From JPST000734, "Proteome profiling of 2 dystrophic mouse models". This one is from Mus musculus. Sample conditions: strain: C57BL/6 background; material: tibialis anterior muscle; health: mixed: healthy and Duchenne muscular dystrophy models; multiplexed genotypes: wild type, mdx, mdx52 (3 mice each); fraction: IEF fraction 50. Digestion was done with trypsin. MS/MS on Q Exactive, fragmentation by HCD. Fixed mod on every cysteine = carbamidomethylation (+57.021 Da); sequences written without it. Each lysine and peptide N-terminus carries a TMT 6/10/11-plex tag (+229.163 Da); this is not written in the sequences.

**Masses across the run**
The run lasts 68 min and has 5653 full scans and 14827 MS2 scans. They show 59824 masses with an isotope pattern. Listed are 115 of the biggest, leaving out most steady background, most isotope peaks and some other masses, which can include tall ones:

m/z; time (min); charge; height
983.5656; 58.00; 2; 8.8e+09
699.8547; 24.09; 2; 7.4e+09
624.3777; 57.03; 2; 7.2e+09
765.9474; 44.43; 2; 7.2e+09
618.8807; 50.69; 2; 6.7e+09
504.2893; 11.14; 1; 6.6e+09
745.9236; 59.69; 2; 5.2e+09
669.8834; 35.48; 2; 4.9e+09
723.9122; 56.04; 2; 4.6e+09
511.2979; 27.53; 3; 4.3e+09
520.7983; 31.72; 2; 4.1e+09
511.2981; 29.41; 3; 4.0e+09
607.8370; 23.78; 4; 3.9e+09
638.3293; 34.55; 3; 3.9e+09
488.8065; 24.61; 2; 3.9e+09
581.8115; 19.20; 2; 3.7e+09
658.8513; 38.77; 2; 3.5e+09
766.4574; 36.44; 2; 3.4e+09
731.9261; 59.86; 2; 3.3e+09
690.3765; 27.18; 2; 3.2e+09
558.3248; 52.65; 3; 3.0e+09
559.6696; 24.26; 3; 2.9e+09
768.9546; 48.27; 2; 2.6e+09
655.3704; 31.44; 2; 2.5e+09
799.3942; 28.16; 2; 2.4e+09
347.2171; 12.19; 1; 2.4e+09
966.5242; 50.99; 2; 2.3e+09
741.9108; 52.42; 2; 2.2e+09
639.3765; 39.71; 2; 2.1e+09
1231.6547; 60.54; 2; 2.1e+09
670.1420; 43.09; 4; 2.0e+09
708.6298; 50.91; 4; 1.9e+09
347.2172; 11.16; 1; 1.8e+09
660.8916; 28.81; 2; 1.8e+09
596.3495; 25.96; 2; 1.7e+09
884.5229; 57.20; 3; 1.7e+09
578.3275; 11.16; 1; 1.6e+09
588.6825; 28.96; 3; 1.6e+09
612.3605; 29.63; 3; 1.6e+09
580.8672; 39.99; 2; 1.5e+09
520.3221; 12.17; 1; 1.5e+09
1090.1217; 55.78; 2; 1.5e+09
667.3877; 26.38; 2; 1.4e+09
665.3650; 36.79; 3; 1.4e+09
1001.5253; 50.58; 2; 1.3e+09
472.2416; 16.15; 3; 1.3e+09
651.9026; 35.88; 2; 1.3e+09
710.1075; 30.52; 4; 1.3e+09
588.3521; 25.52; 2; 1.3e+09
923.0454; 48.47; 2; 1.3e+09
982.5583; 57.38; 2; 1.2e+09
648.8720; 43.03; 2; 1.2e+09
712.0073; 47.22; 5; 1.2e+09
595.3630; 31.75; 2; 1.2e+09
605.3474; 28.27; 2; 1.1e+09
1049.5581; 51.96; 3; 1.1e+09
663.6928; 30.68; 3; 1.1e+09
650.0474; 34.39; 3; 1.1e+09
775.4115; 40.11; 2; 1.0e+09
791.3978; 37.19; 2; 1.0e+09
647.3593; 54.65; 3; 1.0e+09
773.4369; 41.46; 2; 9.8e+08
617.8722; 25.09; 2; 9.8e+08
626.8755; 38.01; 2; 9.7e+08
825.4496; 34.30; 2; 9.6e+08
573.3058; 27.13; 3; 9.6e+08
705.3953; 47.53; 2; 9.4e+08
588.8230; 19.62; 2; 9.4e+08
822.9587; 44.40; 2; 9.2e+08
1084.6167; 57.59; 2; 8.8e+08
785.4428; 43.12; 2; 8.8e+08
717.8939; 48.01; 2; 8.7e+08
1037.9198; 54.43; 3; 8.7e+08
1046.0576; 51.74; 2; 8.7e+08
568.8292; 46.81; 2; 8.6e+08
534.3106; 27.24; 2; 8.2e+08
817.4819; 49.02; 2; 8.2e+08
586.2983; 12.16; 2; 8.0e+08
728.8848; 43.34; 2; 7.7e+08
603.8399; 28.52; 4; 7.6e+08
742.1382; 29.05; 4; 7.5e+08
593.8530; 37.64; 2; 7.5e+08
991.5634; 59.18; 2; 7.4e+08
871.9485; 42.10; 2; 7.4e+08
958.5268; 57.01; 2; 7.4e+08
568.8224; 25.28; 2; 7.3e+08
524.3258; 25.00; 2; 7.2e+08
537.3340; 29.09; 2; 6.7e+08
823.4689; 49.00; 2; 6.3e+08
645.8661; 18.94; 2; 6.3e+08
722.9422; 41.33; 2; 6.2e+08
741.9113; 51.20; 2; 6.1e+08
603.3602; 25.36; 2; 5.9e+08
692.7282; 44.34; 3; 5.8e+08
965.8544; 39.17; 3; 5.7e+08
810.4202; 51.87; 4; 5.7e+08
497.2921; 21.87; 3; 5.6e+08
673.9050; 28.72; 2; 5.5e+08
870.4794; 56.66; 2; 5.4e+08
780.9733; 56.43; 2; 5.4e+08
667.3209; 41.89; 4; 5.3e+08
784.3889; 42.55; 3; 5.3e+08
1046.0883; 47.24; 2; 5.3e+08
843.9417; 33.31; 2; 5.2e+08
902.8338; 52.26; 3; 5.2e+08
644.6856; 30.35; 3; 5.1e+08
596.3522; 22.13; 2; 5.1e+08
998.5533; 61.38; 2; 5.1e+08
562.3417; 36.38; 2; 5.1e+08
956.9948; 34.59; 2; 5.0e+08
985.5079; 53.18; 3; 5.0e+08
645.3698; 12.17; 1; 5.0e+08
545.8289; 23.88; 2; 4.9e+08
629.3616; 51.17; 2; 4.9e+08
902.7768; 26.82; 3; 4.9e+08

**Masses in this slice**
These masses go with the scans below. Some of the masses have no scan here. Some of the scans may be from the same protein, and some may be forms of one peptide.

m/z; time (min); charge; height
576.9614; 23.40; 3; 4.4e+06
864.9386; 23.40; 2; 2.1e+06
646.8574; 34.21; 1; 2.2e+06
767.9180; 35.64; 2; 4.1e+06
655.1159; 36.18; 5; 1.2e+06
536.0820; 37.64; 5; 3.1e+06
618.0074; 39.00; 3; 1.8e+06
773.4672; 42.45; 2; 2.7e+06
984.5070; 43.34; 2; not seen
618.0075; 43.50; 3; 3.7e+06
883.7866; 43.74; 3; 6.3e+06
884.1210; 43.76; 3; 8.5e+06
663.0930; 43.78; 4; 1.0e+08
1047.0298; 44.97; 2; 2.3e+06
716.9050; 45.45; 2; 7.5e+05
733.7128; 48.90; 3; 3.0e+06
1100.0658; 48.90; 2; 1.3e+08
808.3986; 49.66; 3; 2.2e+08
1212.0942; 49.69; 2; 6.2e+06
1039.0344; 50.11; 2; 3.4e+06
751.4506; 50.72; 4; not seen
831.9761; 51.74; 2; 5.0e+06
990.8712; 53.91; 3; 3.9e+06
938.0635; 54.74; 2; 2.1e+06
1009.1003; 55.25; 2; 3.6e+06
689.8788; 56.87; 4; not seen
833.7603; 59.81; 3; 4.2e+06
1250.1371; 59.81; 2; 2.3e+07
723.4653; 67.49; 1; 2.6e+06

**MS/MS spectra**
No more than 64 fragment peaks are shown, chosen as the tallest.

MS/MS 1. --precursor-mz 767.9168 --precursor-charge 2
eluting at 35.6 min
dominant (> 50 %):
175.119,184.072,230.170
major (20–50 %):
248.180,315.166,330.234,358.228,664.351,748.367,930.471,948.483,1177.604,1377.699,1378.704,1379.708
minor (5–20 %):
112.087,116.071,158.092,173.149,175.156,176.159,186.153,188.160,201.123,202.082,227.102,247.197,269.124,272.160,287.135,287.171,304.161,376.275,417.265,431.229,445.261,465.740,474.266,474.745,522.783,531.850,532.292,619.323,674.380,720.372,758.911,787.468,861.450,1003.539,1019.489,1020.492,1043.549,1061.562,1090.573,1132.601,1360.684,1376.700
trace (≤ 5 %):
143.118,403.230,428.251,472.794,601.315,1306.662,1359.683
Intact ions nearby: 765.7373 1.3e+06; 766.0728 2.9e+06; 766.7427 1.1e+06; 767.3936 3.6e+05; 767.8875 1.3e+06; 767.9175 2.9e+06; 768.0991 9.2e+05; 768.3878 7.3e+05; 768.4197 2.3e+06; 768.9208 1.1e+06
Best hit: QSSSEISLAVER, probability 0.99
Source protein: Protein PRRC2A (Prrc2a, Q7TSC1)
Labelled peaks: 112.087 (immonium R-NH3), 158.092 (y1-NH3), 175.119 (y1), 201.123 (internal IS), 230.170 (cleaved tag), 272.160 (internal SLA), 287.135 (y2-NH3), 304.161 (y2), 330.234 (a1), 358.228 (b1), 403.230 (y3), 417.265 (a2), 445.261 (b2), 474.266 (y4), 532.292 (b3), 601.315 (b4-H2O), 619.323 (b4), 674.380 (y6), 720.372 (a5), 748.367 (b5), 758.911 (precursor-H2O²⁺), 787.468 (y7), 861.450 (b6), 930.471 (b7-H2O), 948.483 (b7), 1003.539 (y9), 1043.549 (b8-H2O), 1061.562 (b8), 1090.573 (y10), 1132.601 (b9), 1177.604 (y11)

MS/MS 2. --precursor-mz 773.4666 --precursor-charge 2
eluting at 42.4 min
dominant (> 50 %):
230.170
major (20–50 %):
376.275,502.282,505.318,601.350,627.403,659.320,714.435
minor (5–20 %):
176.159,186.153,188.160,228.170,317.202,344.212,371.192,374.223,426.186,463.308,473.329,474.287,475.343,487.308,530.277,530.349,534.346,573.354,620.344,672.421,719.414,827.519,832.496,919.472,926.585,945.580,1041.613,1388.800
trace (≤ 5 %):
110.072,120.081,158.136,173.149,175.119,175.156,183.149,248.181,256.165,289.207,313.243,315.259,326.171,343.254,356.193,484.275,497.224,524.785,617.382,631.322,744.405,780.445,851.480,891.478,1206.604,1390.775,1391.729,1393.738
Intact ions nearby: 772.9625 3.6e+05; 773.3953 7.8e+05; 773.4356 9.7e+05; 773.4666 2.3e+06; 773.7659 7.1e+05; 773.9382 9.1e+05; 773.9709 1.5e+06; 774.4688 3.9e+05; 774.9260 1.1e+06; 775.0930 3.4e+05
Best hit: SGQVLLVDEK, probability 0.99
Source protein: Pregnancy zone protein (Pzp, Q61838)
Labelled peaks: 230.170 (cleaved tag), 289.207 (a1), 317.202 (b1), 374.223 (b2), 376.275 (y1), 474.287 (a3), 484.275 (b3-H2O), 487.308 (y2-H2O), 502.282 (b3), 505.318 (y2), 573.354 (a4), 601.350 (b4), 620.344 (y3), 714.435 (b5), 719.414 (y4), 827.519 (b6), 832.496 (y5), 926.585 (b7), 945.580 (y6), 1041.613 (b8)

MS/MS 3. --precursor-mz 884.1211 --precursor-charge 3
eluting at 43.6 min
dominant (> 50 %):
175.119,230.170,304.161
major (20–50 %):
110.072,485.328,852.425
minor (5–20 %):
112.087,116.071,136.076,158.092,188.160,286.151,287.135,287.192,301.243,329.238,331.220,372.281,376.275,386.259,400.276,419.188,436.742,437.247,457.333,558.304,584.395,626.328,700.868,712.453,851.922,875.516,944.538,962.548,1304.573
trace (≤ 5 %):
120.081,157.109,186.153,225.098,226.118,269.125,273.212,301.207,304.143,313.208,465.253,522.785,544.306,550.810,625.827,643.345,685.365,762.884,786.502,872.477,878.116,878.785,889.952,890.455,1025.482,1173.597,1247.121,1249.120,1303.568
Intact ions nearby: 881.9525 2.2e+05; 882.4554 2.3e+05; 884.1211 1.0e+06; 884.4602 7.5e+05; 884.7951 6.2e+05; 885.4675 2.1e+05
Best hit: VGVVQYSHEGTFEAIRLDDER isolated at M+1, probability 0.99
Source protein: Collagen alpha-2(VI) chain (Col6a2, Q02788)
Labelled peaks: 110.072 (immonium H), 112.087 (immonium R-NH3), 120.081 (immonium F), 136.076 (immonium Y), 157.109 (y1-H2O), 158.092 (y1-NH3), 175.119 (y1), 225.098 (internal SH), 230.170 (cleaved tag), 286.151 (y2-H2O), 287.135 (y2-NH3), 301.243 (a1), 304.161 (y2), 329.238 (b1), 386.259 (b2), 419.188 (y3), 457.333 (a3), 485.328 (b3), 584.395 (b4), 643.345 (b10²⁺), 712.453 (b5), 875.516 (b6), 878.116 (precursor-NH3³⁺), 944.538 (b7-H2O), 962.548 (b7), 1173.597 (b19²⁺)

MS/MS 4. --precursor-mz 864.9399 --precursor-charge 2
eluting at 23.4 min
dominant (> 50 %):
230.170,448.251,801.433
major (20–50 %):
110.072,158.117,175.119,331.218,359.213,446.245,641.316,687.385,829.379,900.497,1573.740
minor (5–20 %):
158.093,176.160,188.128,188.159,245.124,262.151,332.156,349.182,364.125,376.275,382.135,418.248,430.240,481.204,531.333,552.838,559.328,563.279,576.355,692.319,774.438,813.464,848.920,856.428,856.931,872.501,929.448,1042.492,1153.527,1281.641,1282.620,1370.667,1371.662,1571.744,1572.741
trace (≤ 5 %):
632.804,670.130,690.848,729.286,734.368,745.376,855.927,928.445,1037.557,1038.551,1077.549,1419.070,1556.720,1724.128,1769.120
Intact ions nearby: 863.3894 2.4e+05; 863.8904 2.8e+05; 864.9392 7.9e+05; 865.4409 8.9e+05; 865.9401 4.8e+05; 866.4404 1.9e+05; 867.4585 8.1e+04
Best hit: ESLQNVHEDVSSR, probability 0.99
Source protein: Arsenite methyltransferase (As3mt, Q91WU5)
Labelled peaks: 110.072 (immonium H), 158.093 (y1-NH3), 175.119 (y1), 230.170 (cleaved tag), 245.124 (y2-NH3), 262.151 (y2), 331.218 (a1), 332.156 (y3-NH3), 349.182 (y3), 359.213 (b1), 364.125 (internal HED-H2O), 382.135 (internal HED), 418.248 (a2), 430.240 (y4-H2O), 446.245 (b2), 448.251 (y4), 481.204 (internal VHED), 531.333 (a3), 559.328 (b3), 563.279 (y5), 632.804 (b9-NH3²⁺), 641.316 (b9²⁺), 687.385 (b4), 690.848 (b10²⁺), 692.319 (y6), 734.368 (b11²⁺), 801.433 (b5), 829.379 (y7), 855.927 (precursor-H2O²⁺), 856.428 (precursor-NH3²⁺), 872.501 (a6), 900.497 (b6), 928.445 (y8), 929.448 (y8 iso1), 1037.557 (b7), 1042.492 (y9), 1153.527 (y10-NH3), 1370.667 (y12), 1371.662 (y12 iso1)

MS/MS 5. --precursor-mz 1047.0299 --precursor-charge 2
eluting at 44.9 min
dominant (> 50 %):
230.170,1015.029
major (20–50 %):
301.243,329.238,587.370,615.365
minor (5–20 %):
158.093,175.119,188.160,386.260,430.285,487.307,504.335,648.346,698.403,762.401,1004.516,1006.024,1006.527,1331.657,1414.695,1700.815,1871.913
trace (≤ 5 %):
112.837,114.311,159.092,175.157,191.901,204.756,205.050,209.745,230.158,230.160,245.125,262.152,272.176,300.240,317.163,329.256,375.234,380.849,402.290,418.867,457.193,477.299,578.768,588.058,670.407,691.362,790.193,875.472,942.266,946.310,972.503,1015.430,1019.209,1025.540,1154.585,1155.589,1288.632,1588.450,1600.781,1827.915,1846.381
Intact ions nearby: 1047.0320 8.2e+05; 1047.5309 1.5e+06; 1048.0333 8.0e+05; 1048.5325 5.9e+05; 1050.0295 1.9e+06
Best hit: VTGQM[Oxidation]PTEEQVSWLSR, probability 0.99
Source protein: Citrate synthase, mitochondrial (Cs, Q9CZU6)
Labelled peaks: 158.093 (y1-NH3), 159.092 (immonium W), 175.119 (y1), 230.170 (cleaved tag), 245.125 (y2-NH3), 262.152 (y2), 301.243 (a1), 329.238 (b1), 375.234 (y3), 402.290 (a2), 430.285 (b2), 457.193 (internal PTEE), 487.307 (b3), 587.370 (a4), 615.365 (b4), 648.346 (y5), 698.403 (b5-CH4SO), 762.401 (b5), 875.472 (y7), 1004.516 (y8), 1015.029 (precursor-CH4SO²⁺), 1025.540 (b8-CH4SO), 1154.585 (b9-CH4SO), 1155.589 (b9-CH4SO iso1), 1331.657 (y11), 1414.695 (y12-CH4SO), 1700.815 (b13-H2O)

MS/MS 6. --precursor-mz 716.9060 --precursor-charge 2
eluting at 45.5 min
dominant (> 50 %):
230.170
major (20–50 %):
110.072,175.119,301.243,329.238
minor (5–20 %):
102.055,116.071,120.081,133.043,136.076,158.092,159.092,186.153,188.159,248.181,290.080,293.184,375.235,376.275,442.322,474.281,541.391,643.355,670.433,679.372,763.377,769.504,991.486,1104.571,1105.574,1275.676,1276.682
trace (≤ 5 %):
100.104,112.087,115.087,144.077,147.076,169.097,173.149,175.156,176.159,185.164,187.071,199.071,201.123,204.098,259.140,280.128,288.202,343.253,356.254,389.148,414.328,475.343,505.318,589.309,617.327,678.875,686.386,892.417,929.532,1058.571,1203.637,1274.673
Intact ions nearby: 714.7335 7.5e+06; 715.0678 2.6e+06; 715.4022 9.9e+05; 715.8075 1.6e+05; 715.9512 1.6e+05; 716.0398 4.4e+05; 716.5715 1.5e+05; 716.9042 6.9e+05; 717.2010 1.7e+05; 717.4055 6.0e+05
Best hit: VIVEVCEVTR, probability 0.99
Source protein: Thioredoxin-interacting protein (Txnip, Q8BG60)
Labelled peaks: 102.055 (immonium E), 112.087 (immonium R-NH3), 133.043 (immonium C(cam)), 158.092 (y1-NH3), 175.119 (y1), 230.170 (cleaved tag), 259.140 (y2-NH3), 301.243 (a1), 329.238 (b1), 375.235 (y3), 389.148 (internal EVC), 414.328 (a2), 442.322 (b2), 541.391 (b3), 670.433 (b4), 763.377 (y6), 769.504 (b5), 892.417 (y7), 929.532 (b6), 991.486 (y8), 1058.571 (b7), 1104.571 (y9), 1105.574 (y9 iso1)

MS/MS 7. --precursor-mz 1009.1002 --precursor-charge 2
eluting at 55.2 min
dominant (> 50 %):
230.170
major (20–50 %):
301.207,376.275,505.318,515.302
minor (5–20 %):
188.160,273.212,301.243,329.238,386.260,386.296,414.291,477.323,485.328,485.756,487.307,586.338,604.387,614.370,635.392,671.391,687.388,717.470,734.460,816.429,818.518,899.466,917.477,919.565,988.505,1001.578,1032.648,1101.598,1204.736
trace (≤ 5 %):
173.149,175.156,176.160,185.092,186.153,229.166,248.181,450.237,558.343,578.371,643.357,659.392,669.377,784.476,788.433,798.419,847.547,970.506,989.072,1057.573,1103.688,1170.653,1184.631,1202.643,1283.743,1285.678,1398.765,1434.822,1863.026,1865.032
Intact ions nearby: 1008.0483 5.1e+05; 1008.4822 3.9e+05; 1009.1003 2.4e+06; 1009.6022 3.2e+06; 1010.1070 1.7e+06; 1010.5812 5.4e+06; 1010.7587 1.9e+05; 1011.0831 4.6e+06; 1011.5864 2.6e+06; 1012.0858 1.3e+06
Best hit: AIAEGLGSELLVGTTK, probability 0.99
Source protein: Echinoderm microtubule-associated protein-like 3 (Eml3, Q8VC03)
Labelled peaks: 230.170 (cleaved tag), 273.212 (a1), 301.207 (b1), 376.275 (y1), 386.296 (a2), 414.291 (b2), 477.323 (y2), 485.328 (b3), 578.371 (y3), 614.370 (b4), 635.392 (y4), 671.391 (b5), 734.460 (y5), 784.476 (b6), 847.547 (y6), 1057.573 (b9), 1170.653 (b10), 1283.743 (b11)

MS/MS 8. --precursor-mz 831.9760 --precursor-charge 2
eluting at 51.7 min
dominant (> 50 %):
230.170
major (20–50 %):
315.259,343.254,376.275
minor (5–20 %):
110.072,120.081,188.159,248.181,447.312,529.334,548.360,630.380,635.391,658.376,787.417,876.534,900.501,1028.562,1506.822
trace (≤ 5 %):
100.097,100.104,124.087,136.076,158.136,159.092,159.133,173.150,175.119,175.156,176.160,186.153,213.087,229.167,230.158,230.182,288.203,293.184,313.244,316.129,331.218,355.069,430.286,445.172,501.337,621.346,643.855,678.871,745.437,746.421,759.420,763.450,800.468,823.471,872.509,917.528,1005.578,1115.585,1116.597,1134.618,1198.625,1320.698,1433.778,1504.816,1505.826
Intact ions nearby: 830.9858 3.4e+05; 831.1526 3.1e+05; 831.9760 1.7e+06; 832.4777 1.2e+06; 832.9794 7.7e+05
Best hit: LWEELQSTAK, probability 0.99
Source protein: Spectrin beta chain, erythrocytic (Sptb, P15508)
Labelled peaks: 159.092 (immonium W), 230.170 (cleaved tag), 315.259 (a1), 316.129 (internal WE), 343.254 (b1), 376.275 (y1), 430.286 (y2-NH3), 445.172 (internal WEE), 447.312 (y2), 501.337 (a2), 529.334 (b2), 548.360 (y3), 630.380 (a3), 635.391 (y4), 658.376 (b3), 745.437 (y5-H2O), 746.421 (y5-NH3), 759.420 (a4), 763.450 (y5), 787.417 (b4), 872.509 (a5), 876.534 (y6), 900.501 (b5), 1005.578 (y7), 1028.562 (b6), 1115.585 (b7), 1134.618 (y8), 1198.625 (b8-H2O), 1320.698 (y9)

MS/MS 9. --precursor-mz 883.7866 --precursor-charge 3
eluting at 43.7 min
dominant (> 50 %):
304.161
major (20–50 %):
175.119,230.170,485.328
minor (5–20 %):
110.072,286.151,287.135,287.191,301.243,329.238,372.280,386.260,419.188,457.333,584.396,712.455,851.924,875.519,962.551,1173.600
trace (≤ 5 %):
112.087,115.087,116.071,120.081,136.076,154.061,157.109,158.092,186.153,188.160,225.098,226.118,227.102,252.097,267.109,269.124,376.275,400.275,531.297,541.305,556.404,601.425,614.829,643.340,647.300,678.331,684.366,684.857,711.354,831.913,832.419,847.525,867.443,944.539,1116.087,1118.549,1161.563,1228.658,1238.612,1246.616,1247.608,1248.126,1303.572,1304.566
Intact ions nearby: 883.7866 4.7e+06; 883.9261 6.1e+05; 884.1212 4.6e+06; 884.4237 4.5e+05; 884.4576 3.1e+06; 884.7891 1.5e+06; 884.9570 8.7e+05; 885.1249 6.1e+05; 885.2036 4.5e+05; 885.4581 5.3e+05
Best hit: VGVVQYSHEGTFEAIRLDDER, probability 0.99
Source protein: Collagen alpha-2(VI) chain (Col6a2, Q02788)
Labelled peaks: 110.072 (immonium H), 112.087 (immonium R-NH3), 120.081 (immonium F), 136.076 (immonium Y), 157.109 (y1-H2O), 158.092 (y1-NH3), 175.119 (y1), 225.098 (internal SH), 230.170 (cleaved tag), 267.109 (internal HE), 286.151 (y2-H2O), 287.135 (y2-NH3), 301.243 (a1), 304.161 (y2), 329.238 (b1), 386.260 (b2), 419.188 (y3), 457.333 (a3), 485.328 (b3), 541.305 (b8-H2O²⁺), 556.404 (a4), 584.396 (b4), 614.829 (b9²⁺), 643.340 (b10²⁺), 647.300 (y5), 684.857 (b11-H2O²⁺), 711.354 (y12²⁺), 712.455 (b5), 831.913 (b13²⁺), 832.419 (b13²⁺ iso1), 847.525 (a6), 867.443 (b14²⁺), 875.519 (b6), 944.539 (b7-H2O), 962.551 (b7), 1116.087 (b18²⁺), 1173.600 (b19²⁺), 1228.658 (b9), 1246.616 (y10-NH3)

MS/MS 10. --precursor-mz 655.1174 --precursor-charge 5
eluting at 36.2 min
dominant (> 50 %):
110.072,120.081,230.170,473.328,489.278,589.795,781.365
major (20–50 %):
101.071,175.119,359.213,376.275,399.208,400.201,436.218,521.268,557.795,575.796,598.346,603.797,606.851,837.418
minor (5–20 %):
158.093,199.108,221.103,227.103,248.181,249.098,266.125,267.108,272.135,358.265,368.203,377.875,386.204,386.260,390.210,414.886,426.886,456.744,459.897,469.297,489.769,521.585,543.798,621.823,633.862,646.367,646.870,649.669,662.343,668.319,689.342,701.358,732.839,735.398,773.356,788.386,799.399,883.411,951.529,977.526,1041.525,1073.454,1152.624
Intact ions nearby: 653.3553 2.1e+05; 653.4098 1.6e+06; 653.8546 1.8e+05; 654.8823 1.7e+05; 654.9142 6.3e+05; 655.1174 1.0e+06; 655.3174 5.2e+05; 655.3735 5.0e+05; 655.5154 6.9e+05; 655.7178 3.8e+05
Best hit: GVM[Oxidation]EHLEHQAQGFPEEFRDSPDVTNR isolated at M+1, probability 0.98
Source protein: Spectrin beta chain, erythrocytic (Sptb, P15508)
Labelled peaks: 101.071 (immonium Q), 110.072 (immonium H), 120.081 (immonium F), 158.093 (y1-NH3), 175.119 (y1), 199.108 (internal PE-CO), 227.103 (internal PE), 230.170 (cleaved tag), 249.098 (internal EH-H2O), 266.125 (internal HQ), 267.108 (internal EH), 272.135 (y2-NH3), 358.265 (a2), 386.260 (b2), 390.210 (y3), 400.201 (b5²⁺), 436.218 (b9³⁺), 456.744 (b6²⁺), 459.897 (b10³⁺), 469.297 (b3-CH4SO), 489.278 (y4), 521.268 (b7²⁺), 521.585 (b12³⁺), 589.795 (b8²⁺), 603.797 (y10²⁺), 662.343 (b4), 668.319 (y11²⁺), 689.342 (b10²⁺), 701.358 (y6), 732.839 (y12²⁺), 735.398 (b5-CH4SO), 781.365 (y13²⁺), 788.386 (y7), 799.399 (b5), 883.411 (y15²⁺), 977.526 (b7-CH4SO), 1041.525 (b7)

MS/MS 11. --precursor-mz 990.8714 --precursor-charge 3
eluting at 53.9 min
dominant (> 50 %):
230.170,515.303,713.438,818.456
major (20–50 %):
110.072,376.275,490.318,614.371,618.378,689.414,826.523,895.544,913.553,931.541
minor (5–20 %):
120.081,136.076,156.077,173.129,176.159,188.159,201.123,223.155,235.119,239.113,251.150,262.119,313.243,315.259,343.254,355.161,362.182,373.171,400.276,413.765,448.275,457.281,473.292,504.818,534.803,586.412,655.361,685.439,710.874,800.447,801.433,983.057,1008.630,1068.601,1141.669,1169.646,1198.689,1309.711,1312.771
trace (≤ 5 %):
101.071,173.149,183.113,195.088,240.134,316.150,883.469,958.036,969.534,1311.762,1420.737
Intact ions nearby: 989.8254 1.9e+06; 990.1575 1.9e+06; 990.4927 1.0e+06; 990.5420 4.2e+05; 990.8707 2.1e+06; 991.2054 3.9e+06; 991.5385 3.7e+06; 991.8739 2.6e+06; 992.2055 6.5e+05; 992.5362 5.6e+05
Best hit: IGDVVLSIDGISAQGM[Oxidation]THLEAQNK, probability 0.99
Source protein: PDZ and LIM domain protein 5 (Pdlim5, Q8CI51)
Labelled peaks: 101.071 (immonium Q), 110.072 (immonium H), 173.129 (internal LS-CO), 183.113 (internal LS-H2O), 201.123 (internal LS), 223.155 (internal HL-CO), 230.170 (cleaved tag), 239.113 (internal TH), 251.150 (internal HL), 315.259 (a1), 316.150 (internal SID), 343.254 (b1), 373.171 (internal SIDG), 376.275 (y1), 400.276 (b2), 473.292 (y2-NH3), 490.318 (y2), 515.303 (b3), 534.803 (y7²⁺), 614.371 (b4), 618.378 (y3), 689.414 (y4), 713.438 (b5), 800.447 (y5-H2O), 801.433 (y5-NH3), 818.456 (y5), 826.523 (b6), 895.544 (b7-H2O), 913.553 (b7), 931.541 (y6), 969.534 (precursor-CH4SO³⁺), 1008.630 (b8-H2O), 1068.601 (y7), 1141.669 (b9), 1169.646 (y8), 1198.689 (b10), 1309.711 (y10-CH4SO), 1311.762 (b11), 1312.771 (b11 iso1)

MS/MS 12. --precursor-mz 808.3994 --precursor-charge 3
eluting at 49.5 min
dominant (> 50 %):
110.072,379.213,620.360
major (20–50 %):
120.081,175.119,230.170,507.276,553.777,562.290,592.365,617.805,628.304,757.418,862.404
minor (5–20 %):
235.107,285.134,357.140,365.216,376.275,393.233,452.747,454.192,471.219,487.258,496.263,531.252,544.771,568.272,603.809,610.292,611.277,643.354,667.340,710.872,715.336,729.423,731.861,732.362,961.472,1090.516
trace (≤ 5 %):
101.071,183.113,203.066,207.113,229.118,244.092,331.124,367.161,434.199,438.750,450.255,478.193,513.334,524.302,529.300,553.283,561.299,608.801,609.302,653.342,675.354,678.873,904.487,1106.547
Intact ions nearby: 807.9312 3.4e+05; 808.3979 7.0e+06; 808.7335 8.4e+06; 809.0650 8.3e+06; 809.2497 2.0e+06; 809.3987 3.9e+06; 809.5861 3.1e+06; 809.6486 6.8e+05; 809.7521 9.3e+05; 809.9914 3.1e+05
Best hit: YGGLHFSDQVEVFSPPGSDR, probability 0.99
Source protein: Collagen alpha-2(VI) chain (Col6a2, Q02788)
Labelled peaks: 101.071 (immonium Q), 110.072 (immonium H), 120.081 (immonium F), 175.119 (y1), 203.066 (internal SD), 207.113 (internal FS-CO), 229.118 (internal VE), 230.170 (cleaved tag), 235.107 (internal FS), 244.092 (internal DQ), 285.134 (internal HF), 331.124 (internal SDQ), 357.140 (internal PGSD), 379.213 (b5²⁺), 393.233 (b1), 434.199 (y4), 450.255 (b2), 452.747 (b6²⁺), 454.192 (internal PPGSD), 478.193 (internal FSDQ), 487.258 (b7-H2O²⁺), 496.263 (b7²⁺), 507.276 (b3), 531.252 (y5), 544.771 (b8-H2O²⁺), 553.777 (b8²⁺), 592.365 (a4), 608.801 (b9-H2O²⁺), 609.302 (b9-H2O²⁺ iso1), 610.292 (y6-H2O), 611.277 (y6-NH3), 617.805 (b9²⁺), 620.360 (b4), 628.304 (y6), 667.340 (b10²⁺), 715.336 (y7), 729.423 (a5), 731.861 (b11²⁺), 732.362 (b11²⁺ iso1), 757.418 (b5), 862.404 (y8), 904.487 (b6), 961.472 (y9), 1090.516 (y10), 1106.547 (b8)

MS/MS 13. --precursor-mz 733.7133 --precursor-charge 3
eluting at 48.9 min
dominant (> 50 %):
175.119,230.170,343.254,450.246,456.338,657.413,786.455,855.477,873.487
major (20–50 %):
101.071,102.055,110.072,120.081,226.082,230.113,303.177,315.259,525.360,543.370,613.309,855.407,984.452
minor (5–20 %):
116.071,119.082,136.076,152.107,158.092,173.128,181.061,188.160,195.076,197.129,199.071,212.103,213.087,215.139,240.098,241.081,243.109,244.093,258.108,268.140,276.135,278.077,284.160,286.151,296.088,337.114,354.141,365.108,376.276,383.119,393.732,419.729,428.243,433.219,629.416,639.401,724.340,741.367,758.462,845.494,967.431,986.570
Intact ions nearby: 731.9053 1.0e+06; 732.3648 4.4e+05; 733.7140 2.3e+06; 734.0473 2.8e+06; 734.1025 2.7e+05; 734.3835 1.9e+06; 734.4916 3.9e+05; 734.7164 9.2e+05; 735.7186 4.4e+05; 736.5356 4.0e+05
Best hit: ILSNESLTQENQYFQR, probability 0.99
Source protein: Protein-arginine deiminase type-2 (Padi2, Q08642)
Labelled peaks: 101.071 (immonium Q), 102.055 (immonium E), 120.081 (immonium F), 136.076 (immonium Y), 158.092 (y1-NH3), 175.119 (y1), 197.129 (internal LT-H2O), 212.103 (internal TQ-H2O), 215.139 (internal LT), 226.082 (internal NE-H2O), 230.113 (internal TQ), 230.170 (cleaved tag), 240.098 (internal QE-H2O), 243.109 (internal NQ), 244.093 (internal NE), 258.108 (internal QE), 276.135 (internal FQ), 286.151 (y2-NH3), 303.177 (y2), 315.259 (a1), 343.254 (b1), 433.219 (y3-NH3), 450.246 (y3), 456.338 (b2), 525.360 (b3-H2O), 543.370 (b3), 613.309 (y4), 629.416 (a4), 639.401 (b4-H2O), 657.413 (b4), 724.340 (y5-NH3), 741.367 (y5), 758.462 (a5), 786.455 (b5), 845.494 (a6), 855.407 (y6), 855.477 (b6-H2O), 873.487 (b6), 967.431 (y7-NH3), 984.452 (y7), 986.570 (b7)

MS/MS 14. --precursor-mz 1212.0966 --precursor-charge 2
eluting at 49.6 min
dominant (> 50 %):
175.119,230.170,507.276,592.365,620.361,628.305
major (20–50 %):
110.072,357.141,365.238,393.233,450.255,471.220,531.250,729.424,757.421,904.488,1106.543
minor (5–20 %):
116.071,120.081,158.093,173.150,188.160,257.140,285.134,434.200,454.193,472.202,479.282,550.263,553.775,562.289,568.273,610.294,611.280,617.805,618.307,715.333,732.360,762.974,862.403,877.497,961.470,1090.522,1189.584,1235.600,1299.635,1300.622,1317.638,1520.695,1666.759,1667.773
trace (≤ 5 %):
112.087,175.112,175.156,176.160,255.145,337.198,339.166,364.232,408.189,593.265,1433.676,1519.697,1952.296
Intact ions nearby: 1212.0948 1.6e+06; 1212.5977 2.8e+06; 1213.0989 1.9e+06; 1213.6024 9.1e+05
Same neutral mass as scan 12, in a different charge state and at about the same time. Recurring here: scan 12's y1, y4, y5, y6, y7, y8, y9 and y10.
Best hit: YGGLHFSDQVEVFSPPGSDR, probability 0.99
Source protein: Collagen alpha-2(VI) chain (Col6a2, Q02788)
Labelled peaks: 110.072 (immonium H), 112.087 (immonium R-NH3), 120.081 (immonium F), 158.093 (y1-NH3), 175.119 (y1), 230.170 (cleaved tag), 257.140 (internal HF-CO), 285.134 (internal HF), 339.166 (internal SPPG), 357.141 (internal PGSD), 365.238 (a1), 393.233 (b1), 434.200 (y4), 450.255 (b2), 454.193 (internal PPGSD), 472.202 (internal DQVE), 479.282 (a3), 507.276 (b3), 531.250 (y5), 592.365 (a4), 610.294 (y6-H2O), 611.280 (y6-NH3), 620.361 (b4), 628.305 (y6), 715.333 (y7), 729.424 (a5), 757.421 (b5), 862.403 (y8), 904.488 (b6), 961.470 (y9), 1090.522 (y10), 1106.543 (b8), 1189.584 (y11), 1299.635 (y12-H2O), 1300.622 (y12-NH3), 1317.638 (y12), 1519.697 (y14), 1520.695 (y14 iso1), 1666.759 (y15), 1667.773 (y15 iso1)

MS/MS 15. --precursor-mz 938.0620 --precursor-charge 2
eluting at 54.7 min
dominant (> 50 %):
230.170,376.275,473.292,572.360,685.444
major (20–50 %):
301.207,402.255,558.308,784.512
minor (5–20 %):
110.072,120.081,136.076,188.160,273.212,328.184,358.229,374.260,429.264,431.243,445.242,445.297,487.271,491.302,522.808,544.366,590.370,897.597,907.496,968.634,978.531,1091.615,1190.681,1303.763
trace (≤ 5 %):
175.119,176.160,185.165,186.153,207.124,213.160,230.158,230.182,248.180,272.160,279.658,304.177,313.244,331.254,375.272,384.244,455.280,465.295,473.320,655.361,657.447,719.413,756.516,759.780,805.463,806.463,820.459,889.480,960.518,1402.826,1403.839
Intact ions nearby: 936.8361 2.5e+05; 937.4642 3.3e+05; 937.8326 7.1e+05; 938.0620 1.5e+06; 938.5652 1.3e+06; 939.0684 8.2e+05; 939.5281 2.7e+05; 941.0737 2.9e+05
Best hit: ATAVLVIASTEVDK, probability 0.99
Source protein: Eukaryotic translation initiation factor 2A (Eif2a, Q8BJW6)
Labelled peaks: 185.165 (internal VL-CO), 213.160 (internal VL), 230.170 (cleaved tag), 272.160 (internal TAV), 273.212 (a1), 301.207 (b1), 374.260 (a2), 376.275 (y1), 384.244 (b2-H2O), 402.255 (b2), 445.297 (a3), 455.280 (b3-H2O), 473.292 (b3), 491.302 (y2), 544.366 (a4), 572.360 (b4), 590.370 (y3), 657.447 (a5), 685.444 (b5), 719.413 (y4), 756.516 (a6), 784.512 (b6), 820.459 (y5), 889.480 (y6-H2O), 897.597 (b7), 907.496 (y6), 960.518 (y7-H2O), 968.634 (b8), 978.531 (y7), 1091.615 (y8), 1190.681 (y9), 1303.763 (y10), 1402.826 (y11)

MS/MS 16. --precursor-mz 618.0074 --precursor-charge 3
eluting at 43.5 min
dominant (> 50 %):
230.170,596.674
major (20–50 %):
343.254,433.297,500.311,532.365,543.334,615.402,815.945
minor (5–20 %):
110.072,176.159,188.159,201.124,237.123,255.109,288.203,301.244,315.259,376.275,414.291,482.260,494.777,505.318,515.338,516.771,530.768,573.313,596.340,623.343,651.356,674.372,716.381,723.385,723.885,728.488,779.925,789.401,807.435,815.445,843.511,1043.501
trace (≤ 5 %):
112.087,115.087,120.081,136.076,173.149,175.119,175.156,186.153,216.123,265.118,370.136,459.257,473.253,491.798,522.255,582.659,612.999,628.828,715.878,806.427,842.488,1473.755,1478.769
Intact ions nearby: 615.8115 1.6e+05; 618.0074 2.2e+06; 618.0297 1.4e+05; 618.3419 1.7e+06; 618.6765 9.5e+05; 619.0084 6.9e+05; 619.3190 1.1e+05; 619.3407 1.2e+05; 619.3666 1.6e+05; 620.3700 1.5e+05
Best hit: LAEMDRDLM[Oxidation]VGK, probability 0.99
Source protein: Protein LZIC (Lzic, Q8K3C3)
Labelled peaks: 112.087 (immonium R-NH3), 230.170 (cleaved tag), 315.259 (a1), 343.254 (b1), 376.275 (y1), 414.291 (b2), 433.297 (y2), 473.253 (b6²⁺), 515.338 (a3), 522.255 (b7-NH3²⁺), 530.768 (b7²⁺), 532.365 (y3), 543.334 (b3), 596.674 (precursor-CH4SO³⁺), 615.402 (y4-CH4SO), 674.372 (b4), 728.488 (y5-CH4SO), 789.401 (b5), 843.511 (y6-CH4SO), 1043.501 (b7-NH3)

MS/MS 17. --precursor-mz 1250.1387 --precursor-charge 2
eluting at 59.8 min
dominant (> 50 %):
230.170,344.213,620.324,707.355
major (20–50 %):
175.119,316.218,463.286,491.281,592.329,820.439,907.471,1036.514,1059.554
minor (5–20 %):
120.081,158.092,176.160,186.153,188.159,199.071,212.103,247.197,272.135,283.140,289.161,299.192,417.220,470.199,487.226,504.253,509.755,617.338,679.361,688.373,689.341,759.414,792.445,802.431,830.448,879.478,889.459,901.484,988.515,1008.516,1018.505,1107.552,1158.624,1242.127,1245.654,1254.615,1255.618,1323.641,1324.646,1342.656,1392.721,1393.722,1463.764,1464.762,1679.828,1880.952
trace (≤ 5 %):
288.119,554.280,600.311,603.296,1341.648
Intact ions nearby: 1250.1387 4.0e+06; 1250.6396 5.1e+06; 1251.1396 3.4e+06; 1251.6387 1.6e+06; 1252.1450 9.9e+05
Best hit: NFESLSEAFSVASAAAALSQNR, probability 0.99
Source protein: Dolichyl-diphosphooligosaccharide--protein glycosyltransferase subunit 2 (Rpn2, Q9DBG6)
Labelled peaks: 120.081 (immonium F), 158.092 (y1-NH3), 175.119 (y1), 230.170 (cleaved tag), 272.135 (y2-NH3), 288.119 (internal SEA), 289.161 (y2), 316.218 (a1), 344.213 (b1), 417.220 (y3), 463.286 (a2), 487.226 (y4-NH3), 491.281 (b2), 504.253 (y4), 592.329 (a3), 600.311 (y5-NH3), 603.296 (b3-NH3), 617.338 (y5), 620.324 (b3), 679.361 (a4), 688.373 (y6), 689.341 (b4-H2O), 707.355 (b4), 759.414 (y7), 792.445 (a5), 802.431 (b5-H2O), 820.439 (b5), 830.448 (y8), 879.478 (a6), 889.459 (b6-H2O), 901.484 (y9), 907.471 (b6), 988.515 (y10), 1008.516 (a7), 1018.505 (b7-H2O), 1036.514 (b7), 1059.554 (y11), 1107.552 (b8), 1158.624 (y12), 1245.654 (y13), 1254.615 (b9), 1255.618 (b9 iso1), 1323.641 (b10-H2O), 1324.646 (b10-H2O iso1), 1341.648 (b10), 1342.656 (b10 iso1), 1392.721 (y14), 1393.722 (y14 iso1), 1463.764 (y15), 1464.762 (y15 iso1), 1679.828 (y17)

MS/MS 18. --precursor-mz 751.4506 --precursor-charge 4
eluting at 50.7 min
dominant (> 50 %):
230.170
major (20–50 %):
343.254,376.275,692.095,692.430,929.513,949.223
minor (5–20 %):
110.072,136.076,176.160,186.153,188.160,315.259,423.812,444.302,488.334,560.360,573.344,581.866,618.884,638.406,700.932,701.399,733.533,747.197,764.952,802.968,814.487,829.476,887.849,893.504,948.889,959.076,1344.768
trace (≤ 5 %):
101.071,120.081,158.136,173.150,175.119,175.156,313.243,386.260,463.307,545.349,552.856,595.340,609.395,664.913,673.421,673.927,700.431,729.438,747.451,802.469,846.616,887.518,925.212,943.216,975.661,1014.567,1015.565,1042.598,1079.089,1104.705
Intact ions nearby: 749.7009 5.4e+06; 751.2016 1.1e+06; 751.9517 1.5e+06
Best hit: LTEQLDLKEEQIEELKK, probability 0.99
Source protein: Thyroid hormone receptor interactor 11 (Trip11, B2RY51)
Labelled peaks: 101.071 (immonium Q), 230.170 (cleaved tag), 315.259 (a1), 343.254 (b1), 376.275 (y1), 423.812 (y3²⁺), 444.302 (b2), 488.334 (y4²⁺), 545.349 (a3), 552.856 (y5²⁺), 573.344 (b3), 609.395 (y6²⁺), 664.913 (y7-NH3²⁺), 673.421 (y7²⁺), 673.927 (y7²⁺ iso1), 692.095 (y11³⁺), 692.430 (y11³⁺ iso1), 700.431 (b8²⁺), 700.932 (b8²⁺ iso1), 701.399 (b4), 729.438 (y8-NH3²⁺), 733.533 (y2), 747.197 (precursor-NH3⁴⁺), 747.451 (precursor-NH3⁴⁺ iso1), 764.952 (b9²⁺), 802.469 (y9²⁺), 802.968 (y9²⁺ iso1), 814.487 (b5), 829.476 (b10²⁺), 846.616 (y3), 887.518 (y16³⁺), 887.849 (y16³⁺ iso1), 893.504 (b11²⁺), 929.513 (b6), 975.661 (y4), 1014.567 (b13²⁺), 1042.598 (b7), 1079.089 (b14²⁺), 1104.705 (y5)

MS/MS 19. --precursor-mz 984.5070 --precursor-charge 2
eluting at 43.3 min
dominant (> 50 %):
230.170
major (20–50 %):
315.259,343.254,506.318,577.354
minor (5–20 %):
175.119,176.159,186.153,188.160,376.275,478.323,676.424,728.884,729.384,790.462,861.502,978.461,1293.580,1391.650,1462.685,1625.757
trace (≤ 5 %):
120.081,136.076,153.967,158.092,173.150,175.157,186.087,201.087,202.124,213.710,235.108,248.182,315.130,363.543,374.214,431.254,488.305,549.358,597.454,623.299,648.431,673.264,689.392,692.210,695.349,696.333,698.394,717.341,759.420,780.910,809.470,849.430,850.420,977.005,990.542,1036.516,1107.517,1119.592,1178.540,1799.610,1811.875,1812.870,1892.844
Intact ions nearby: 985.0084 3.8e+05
Best hit: LYAVNAEECTTLQAR, probability 0.99
Source protein: Enoyl-CoA delta isomerase 2 (Eci2, Q9WUR2)
Labelled peaks: 136.076 (immonium Y), 158.092 (y1-NH3), 175.119 (y1), 186.087 (internal NA), 201.087 (internal AE), 230.170 (cleaved tag), 235.108 (internal YA), 315.130 (internal NAE), 315.259 (a1), 343.254 (b1), 374.214 (y3), 478.323 (a2), 488.305 (b2-H2O), 506.318 (b2), 549.358 (a3), 577.354 (b3), 648.431 (a4), 676.424 (b4), 689.392 (y6), 696.333 (y12²⁺), 790.462 (b5), 849.430 (y7), 861.502 (b6), 978.461 (y8), 990.542 (b7), 1107.517 (y9), 1119.592 (b8), 1178.540 (y10), 1391.650 (y12), 1462.685 (y13), 1625.757 (y14)

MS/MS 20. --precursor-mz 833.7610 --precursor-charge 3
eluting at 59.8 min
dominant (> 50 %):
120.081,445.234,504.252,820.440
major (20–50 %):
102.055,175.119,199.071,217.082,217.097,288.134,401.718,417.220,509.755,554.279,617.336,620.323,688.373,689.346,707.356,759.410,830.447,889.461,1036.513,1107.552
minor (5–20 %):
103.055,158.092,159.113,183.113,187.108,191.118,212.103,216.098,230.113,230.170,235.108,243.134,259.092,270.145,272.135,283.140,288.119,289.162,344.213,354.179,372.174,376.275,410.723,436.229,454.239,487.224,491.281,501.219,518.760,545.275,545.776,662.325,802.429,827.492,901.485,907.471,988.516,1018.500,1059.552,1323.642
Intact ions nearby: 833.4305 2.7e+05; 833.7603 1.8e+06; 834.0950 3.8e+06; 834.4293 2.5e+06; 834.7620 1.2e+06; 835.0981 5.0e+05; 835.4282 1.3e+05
Same neutral mass as scan 17, at another charge and at about the same time. Recurring here: that scan's y4, y5, y6, y7, y8, y9, y10 and y11.
Best hit: NFESLSEAFSVASAAAALSQNR, probability 0.99
Source protein: Dolichyl-diphosphooligosaccharide--protein glycosyltransferase subunit 2 (Rpn2, Q9DBG6)
Labelled peaks: 102.055 (immonium E), 120.081 (immonium F), 158.092 (y1-NH3), 159.113 (internal SV-CO), 175.119 (y1), 187.108 (internal SV), 199.071 (internal ES-H2O), 212.103 (internal ASA-H2O), 216.098 (internal SQ), 217.082 (internal ES), 217.097 (internal FS-H2O), 230.113 (internal ASA), 230.170 (cleaved tag), 235.108 (internal FS), 272.135 (y2-NH3), 288.119 (internal SEA), 289.162 (y2), 344.213 (b1), 417.220 (y3), 487.224 (y4-NH3), 491.281 (b2), 504.252 (y4), 617.336 (y5), 620.323 (b3), 688.373 (y6), 689.346 (b4-H2O), 707.356 (b4), 759.410 (y7), 802.429 (b5-H2O), 820.440 (b5), 830.447 (y8), 889.461 (b6-H2O), 901.485 (y9), 907.471 (b6), 988.516 (y10), 1018.500 (b7-H2O), 1036.513 (b7), 1059.552 (y11), 1107.552 (b8), 1323.642 (b10-H2O)

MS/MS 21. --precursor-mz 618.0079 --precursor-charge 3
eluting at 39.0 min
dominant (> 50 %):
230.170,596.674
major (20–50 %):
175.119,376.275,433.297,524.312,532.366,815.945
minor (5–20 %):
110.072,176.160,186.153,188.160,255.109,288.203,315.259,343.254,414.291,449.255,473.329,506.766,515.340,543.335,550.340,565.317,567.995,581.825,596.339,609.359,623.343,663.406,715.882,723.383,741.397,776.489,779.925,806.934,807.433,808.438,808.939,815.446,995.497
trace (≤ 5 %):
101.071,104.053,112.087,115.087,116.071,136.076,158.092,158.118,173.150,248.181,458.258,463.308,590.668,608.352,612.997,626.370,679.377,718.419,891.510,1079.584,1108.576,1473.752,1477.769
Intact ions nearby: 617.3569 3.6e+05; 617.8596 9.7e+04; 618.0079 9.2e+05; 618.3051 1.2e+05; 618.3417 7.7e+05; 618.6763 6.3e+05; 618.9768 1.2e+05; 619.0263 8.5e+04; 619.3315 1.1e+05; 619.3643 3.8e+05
The same precursor as scan 16, but 4 min earlier. A modification may sit on another residue here, which would move the fragments between the two sites. The peaks in common include scan 16's b1, b2, b3, y1, y2 and y3.
Best hit: LAEM[Oxidation]DRDLMVGK, probability 0.99
Source protein: Protein LZIC (Lzic, Q8K3C3)
Labelled peaks: 104.053 (immonium M), 112.087 (immonium R-NH3), 230.170 (cleaved tag), 315.259 (a1), 343.254 (b1), 376.275 (y1), 414.291 (b2), 433.297 (y2), 515.340 (a3), 524.312 (y7²⁺), 532.366 (y3), 543.335 (b3), 581.825 (y8²⁺), 596.674 (precursor-CH4SO³⁺), 626.370 (b4-CH4SO), 663.406 (y4), 741.397 (b5-CH4SO), 776.489 (y5), 891.510 (y6)

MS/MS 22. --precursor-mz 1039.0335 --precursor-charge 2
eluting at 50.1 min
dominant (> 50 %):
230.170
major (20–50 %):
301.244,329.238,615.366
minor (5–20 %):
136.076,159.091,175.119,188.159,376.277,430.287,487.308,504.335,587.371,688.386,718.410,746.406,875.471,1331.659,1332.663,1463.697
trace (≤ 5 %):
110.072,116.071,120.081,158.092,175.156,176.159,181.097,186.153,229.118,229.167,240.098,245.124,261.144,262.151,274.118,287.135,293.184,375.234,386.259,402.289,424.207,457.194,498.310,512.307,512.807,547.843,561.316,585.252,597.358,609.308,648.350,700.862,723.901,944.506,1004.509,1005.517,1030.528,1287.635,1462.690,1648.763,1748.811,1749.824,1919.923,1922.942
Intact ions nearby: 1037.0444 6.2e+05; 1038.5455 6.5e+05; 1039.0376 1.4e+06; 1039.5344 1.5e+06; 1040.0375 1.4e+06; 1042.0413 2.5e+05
Relative to scan 5, this peptide measures about 15.99 Da lighter. The peaks in common include scan 5's b4, y1, y2, y3, y5, y7, y8 and y11. Shifted by that mass: scan 5's b5 to 746.406.
Best hit: VTGQMPTEEQVSWLSR, probability 0.99
Source protein: Citrate synthase, mitochondrial (Cs, Q9CZU6)
Labelled peaks: 158.092 (y1-NH3), 159.091 (immonium W), 175.119 (y1), 230.170 (cleaved tag), 245.124 (y2-NH3), 262.151 (y2), 274.118 (internal SW), 287.135 (internal TGQ), 301.244 (a1), 329.238 (b1), 375.234 (y3), 402.289 (a2), 430.287 (b2), 457.194 (internal PTEE), 487.308 (b3), 561.316 (y4), 585.252 (internal PTEEQ), 587.371 (a4), 597.358 (b4-H2O), 615.366 (b4), 648.350 (y5), 718.410 (a5), 746.406 (b5), 875.471 (y7), 944.506 (b7), 1004.509 (y8), 1030.528 (precursor-NH3²⁺), 1331.659 (y11), 1332.663 (y11 iso1), 1462.690 (y12), 1748.811 (y15), 1749.824 (y15 iso1)

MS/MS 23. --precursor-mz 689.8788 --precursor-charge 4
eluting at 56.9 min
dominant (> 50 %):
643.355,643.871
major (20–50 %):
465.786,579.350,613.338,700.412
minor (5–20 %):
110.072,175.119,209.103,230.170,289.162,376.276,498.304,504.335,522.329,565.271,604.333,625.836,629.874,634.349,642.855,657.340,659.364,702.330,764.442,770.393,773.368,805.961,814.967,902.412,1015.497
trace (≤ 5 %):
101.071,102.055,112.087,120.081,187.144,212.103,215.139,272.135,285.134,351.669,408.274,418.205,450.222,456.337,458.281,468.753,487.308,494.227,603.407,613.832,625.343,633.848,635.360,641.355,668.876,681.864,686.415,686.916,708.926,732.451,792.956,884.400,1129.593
Best hit: VEKDLNELQTLIEAHFENR, probability 0.99
Source protein: Troponin T, cardiac muscle (Tnnt2, P50752)
Labelled peaks: 101.071 (immonium Q), 102.055 (immonium E), 110.072 (immonium H), 112.087 (immonium R-NH3), 120.081 (immonium F), 175.119 (y1), 187.144 (internal TL-CO), 209.103 (internal AH), 215.139 (internal TL), 230.170 (cleaved tag), 272.135 (y2-NH3), 285.134 (internal HF), 289.162 (y2), 351.669 (y5²⁺), 408.274 (b3²⁺), 418.205 (y3), 458.281 (b2), 465.786 (b4²⁺), 487.308 (internal EK), 522.329 (b5²⁺), 565.271 (y4), 579.350 (b6²⁺), 635.360 (b7-NH3²⁺), 643.871 (b7²⁺), 700.412 (b8²⁺), 702.330 (y5), 764.442 (b9²⁺), 773.368 (y6), 805.961 (b10-H2O²⁺), 814.967 (b10²⁺), 884.400 (y7-H2O), 902.412 (y7), 1015.497 (y8)

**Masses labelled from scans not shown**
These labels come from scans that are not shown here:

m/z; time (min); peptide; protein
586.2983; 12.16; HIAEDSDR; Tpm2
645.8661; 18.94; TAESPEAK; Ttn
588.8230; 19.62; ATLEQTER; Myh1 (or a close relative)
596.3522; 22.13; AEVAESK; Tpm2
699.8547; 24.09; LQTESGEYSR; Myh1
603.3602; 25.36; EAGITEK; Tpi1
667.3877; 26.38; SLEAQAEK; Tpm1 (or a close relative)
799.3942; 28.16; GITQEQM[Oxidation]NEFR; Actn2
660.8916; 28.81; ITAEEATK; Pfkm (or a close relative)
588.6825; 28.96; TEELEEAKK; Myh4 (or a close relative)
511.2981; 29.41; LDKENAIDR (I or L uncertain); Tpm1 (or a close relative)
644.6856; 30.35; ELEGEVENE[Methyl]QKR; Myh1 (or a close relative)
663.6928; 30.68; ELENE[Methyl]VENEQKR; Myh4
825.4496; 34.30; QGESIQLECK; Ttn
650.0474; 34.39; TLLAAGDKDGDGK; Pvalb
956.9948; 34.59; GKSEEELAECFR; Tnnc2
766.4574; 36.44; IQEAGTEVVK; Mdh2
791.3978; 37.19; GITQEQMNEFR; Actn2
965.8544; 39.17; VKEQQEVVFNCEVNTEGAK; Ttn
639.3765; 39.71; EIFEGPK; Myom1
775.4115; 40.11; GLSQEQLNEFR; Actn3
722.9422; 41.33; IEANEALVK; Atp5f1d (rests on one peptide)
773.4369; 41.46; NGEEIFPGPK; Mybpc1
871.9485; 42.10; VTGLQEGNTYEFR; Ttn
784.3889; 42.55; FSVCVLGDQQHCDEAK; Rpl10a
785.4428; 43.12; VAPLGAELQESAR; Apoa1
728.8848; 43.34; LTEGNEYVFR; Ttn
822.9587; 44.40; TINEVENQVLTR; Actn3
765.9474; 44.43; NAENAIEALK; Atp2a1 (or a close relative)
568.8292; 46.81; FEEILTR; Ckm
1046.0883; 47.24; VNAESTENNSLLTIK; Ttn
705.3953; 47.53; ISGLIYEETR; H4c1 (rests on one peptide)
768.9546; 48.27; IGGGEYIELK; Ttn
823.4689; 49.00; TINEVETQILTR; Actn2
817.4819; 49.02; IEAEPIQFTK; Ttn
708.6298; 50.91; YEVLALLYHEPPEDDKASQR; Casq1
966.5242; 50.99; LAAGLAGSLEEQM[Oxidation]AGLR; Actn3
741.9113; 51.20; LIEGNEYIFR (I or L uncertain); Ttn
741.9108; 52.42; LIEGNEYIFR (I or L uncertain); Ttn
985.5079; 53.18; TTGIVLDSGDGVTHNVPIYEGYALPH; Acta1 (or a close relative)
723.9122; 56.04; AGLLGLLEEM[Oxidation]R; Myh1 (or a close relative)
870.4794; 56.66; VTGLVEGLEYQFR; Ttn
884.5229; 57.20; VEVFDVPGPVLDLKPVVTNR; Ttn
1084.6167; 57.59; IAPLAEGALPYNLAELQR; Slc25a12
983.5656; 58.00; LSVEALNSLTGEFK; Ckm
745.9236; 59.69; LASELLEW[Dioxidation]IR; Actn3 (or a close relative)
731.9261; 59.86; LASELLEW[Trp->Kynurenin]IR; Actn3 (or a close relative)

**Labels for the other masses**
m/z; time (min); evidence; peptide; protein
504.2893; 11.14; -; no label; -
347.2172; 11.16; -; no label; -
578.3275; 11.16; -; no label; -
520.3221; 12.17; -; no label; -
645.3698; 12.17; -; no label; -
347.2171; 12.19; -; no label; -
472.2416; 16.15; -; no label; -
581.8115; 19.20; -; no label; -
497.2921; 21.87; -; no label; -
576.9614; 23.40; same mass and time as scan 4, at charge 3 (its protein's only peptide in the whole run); ESLQNVHEDVSSR; As3mt (rests on one peptide)
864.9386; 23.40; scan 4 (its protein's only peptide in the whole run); ESLQNVHEDVSSR; As3mt (rests on one peptide)
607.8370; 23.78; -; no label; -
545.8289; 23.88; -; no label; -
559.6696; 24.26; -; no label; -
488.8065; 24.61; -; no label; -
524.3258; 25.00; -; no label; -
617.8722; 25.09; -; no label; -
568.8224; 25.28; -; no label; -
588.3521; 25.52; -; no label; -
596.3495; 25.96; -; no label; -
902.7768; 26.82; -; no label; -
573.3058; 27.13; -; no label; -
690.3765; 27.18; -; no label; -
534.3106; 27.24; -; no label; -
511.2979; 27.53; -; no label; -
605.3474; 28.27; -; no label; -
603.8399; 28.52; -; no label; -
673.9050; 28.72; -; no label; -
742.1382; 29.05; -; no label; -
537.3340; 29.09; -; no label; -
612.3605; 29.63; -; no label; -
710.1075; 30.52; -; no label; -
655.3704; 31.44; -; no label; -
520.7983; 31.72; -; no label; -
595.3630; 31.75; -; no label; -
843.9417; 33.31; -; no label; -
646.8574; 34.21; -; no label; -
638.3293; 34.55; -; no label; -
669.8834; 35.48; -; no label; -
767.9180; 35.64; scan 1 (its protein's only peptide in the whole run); QSSSEISLAVER; Prrc2a (rests on one peptide)
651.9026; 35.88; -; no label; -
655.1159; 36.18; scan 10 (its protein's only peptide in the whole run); GVM[Oxidation]EHLEHQAQGFPEEFRDSPDVTNR isolated at M+1; Sptb (rests on one peptide)
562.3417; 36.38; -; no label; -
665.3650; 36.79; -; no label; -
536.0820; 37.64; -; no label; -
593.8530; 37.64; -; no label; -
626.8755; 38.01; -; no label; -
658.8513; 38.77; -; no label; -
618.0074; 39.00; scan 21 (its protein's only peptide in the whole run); LAEM[Oxidation]DRDLMVGK; Lzic (rests on one peptide)
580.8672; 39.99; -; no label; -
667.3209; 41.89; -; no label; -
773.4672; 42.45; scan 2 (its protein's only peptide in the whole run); SGQVLLVDEK; Pzp (rests on one peptide)
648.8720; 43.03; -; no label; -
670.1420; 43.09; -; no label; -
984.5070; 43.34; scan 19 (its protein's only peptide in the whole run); LYAVNAEECTTLQAR; Eci2 (rests on one peptide)
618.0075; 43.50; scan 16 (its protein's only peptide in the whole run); LAEMDRDLM[Oxidation]VGK; Lzic (rests on one peptide)
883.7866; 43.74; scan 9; VGVVQYSHEGTFEAIRLDDER; Col6a2
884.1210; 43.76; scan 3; VGVVQYSHEGTFEAIRLDDER isolated at M+1; Col6a2
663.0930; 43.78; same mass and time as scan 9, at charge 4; VGVVQYSHEGTFEAIRLDDER; Col6a2
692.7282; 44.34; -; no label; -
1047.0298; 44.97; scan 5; VTGQM[Oxidation]PTEEQVSWLSR; Cs
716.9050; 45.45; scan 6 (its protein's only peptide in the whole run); VIVEVCEVTR; Txnip (rests on one peptide)
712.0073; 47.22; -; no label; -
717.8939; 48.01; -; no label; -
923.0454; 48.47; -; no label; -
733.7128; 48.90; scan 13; ILSNESLTQENQYFQR; Padi2
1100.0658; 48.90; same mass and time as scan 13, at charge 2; ILSNESLTQENQYFQR; Padi2
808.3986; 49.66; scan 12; YGGLHFSDQVEVFSPPGSDR; Col6a2
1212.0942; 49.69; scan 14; YGGLHFSDQVEVFSPPGSDR; Col6a2
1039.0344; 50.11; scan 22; VTGQMPTEEQVSWLSR; Cs
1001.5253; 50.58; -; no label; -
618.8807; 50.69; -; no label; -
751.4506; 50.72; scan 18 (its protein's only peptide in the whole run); LTEQLDLKEEQIEELKK; Trip11 (rests on one peptide)
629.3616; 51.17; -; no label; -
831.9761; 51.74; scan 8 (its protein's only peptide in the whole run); LWEELQSTAK; Sptb (rests on one peptide)
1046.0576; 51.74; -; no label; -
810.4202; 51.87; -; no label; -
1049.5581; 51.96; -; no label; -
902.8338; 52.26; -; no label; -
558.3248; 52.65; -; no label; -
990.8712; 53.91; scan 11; IGDVVLSIDGISAQGM[Oxidation]THLEAQNK; Pdlim5
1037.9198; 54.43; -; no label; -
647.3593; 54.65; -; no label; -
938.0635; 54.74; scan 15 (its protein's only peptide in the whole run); ATAVLVIASTEVDK; Eif2a (rests on one peptide)
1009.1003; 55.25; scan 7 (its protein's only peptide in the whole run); AIAEGLGSELLVGTTK; Eml3 (rests on one peptide)
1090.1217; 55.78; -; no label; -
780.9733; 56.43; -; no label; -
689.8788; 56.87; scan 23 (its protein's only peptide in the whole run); VEKDLNELQTLIEAHFENR; Tnnt2 (rests on one peptide)
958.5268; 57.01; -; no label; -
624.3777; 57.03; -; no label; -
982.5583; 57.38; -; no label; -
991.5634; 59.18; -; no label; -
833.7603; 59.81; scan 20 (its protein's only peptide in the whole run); NFESLSEAFSVASAAAALSQNR; Rpn2 (rests on one peptide)
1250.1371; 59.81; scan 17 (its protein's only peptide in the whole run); NFESLSEAFSVASAAAALSQNR; Rpn2 (rests on one peptide)
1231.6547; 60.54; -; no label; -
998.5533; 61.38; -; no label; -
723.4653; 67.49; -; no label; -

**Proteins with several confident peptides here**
- Scans 3, 9, 12 and 14: 2 peptides of Collagen alpha-2(VI) chain (Col6a2, Q02788). These scans cover residues 111-130 and 675-695 of its 1034 residues.
- Scans 8 and 10: 2 peptides of Spectrin beta chain, erythrocytic (Sptb, P15508). These scans cover residues 789-814 and 1352-1361 of its 2128 residues.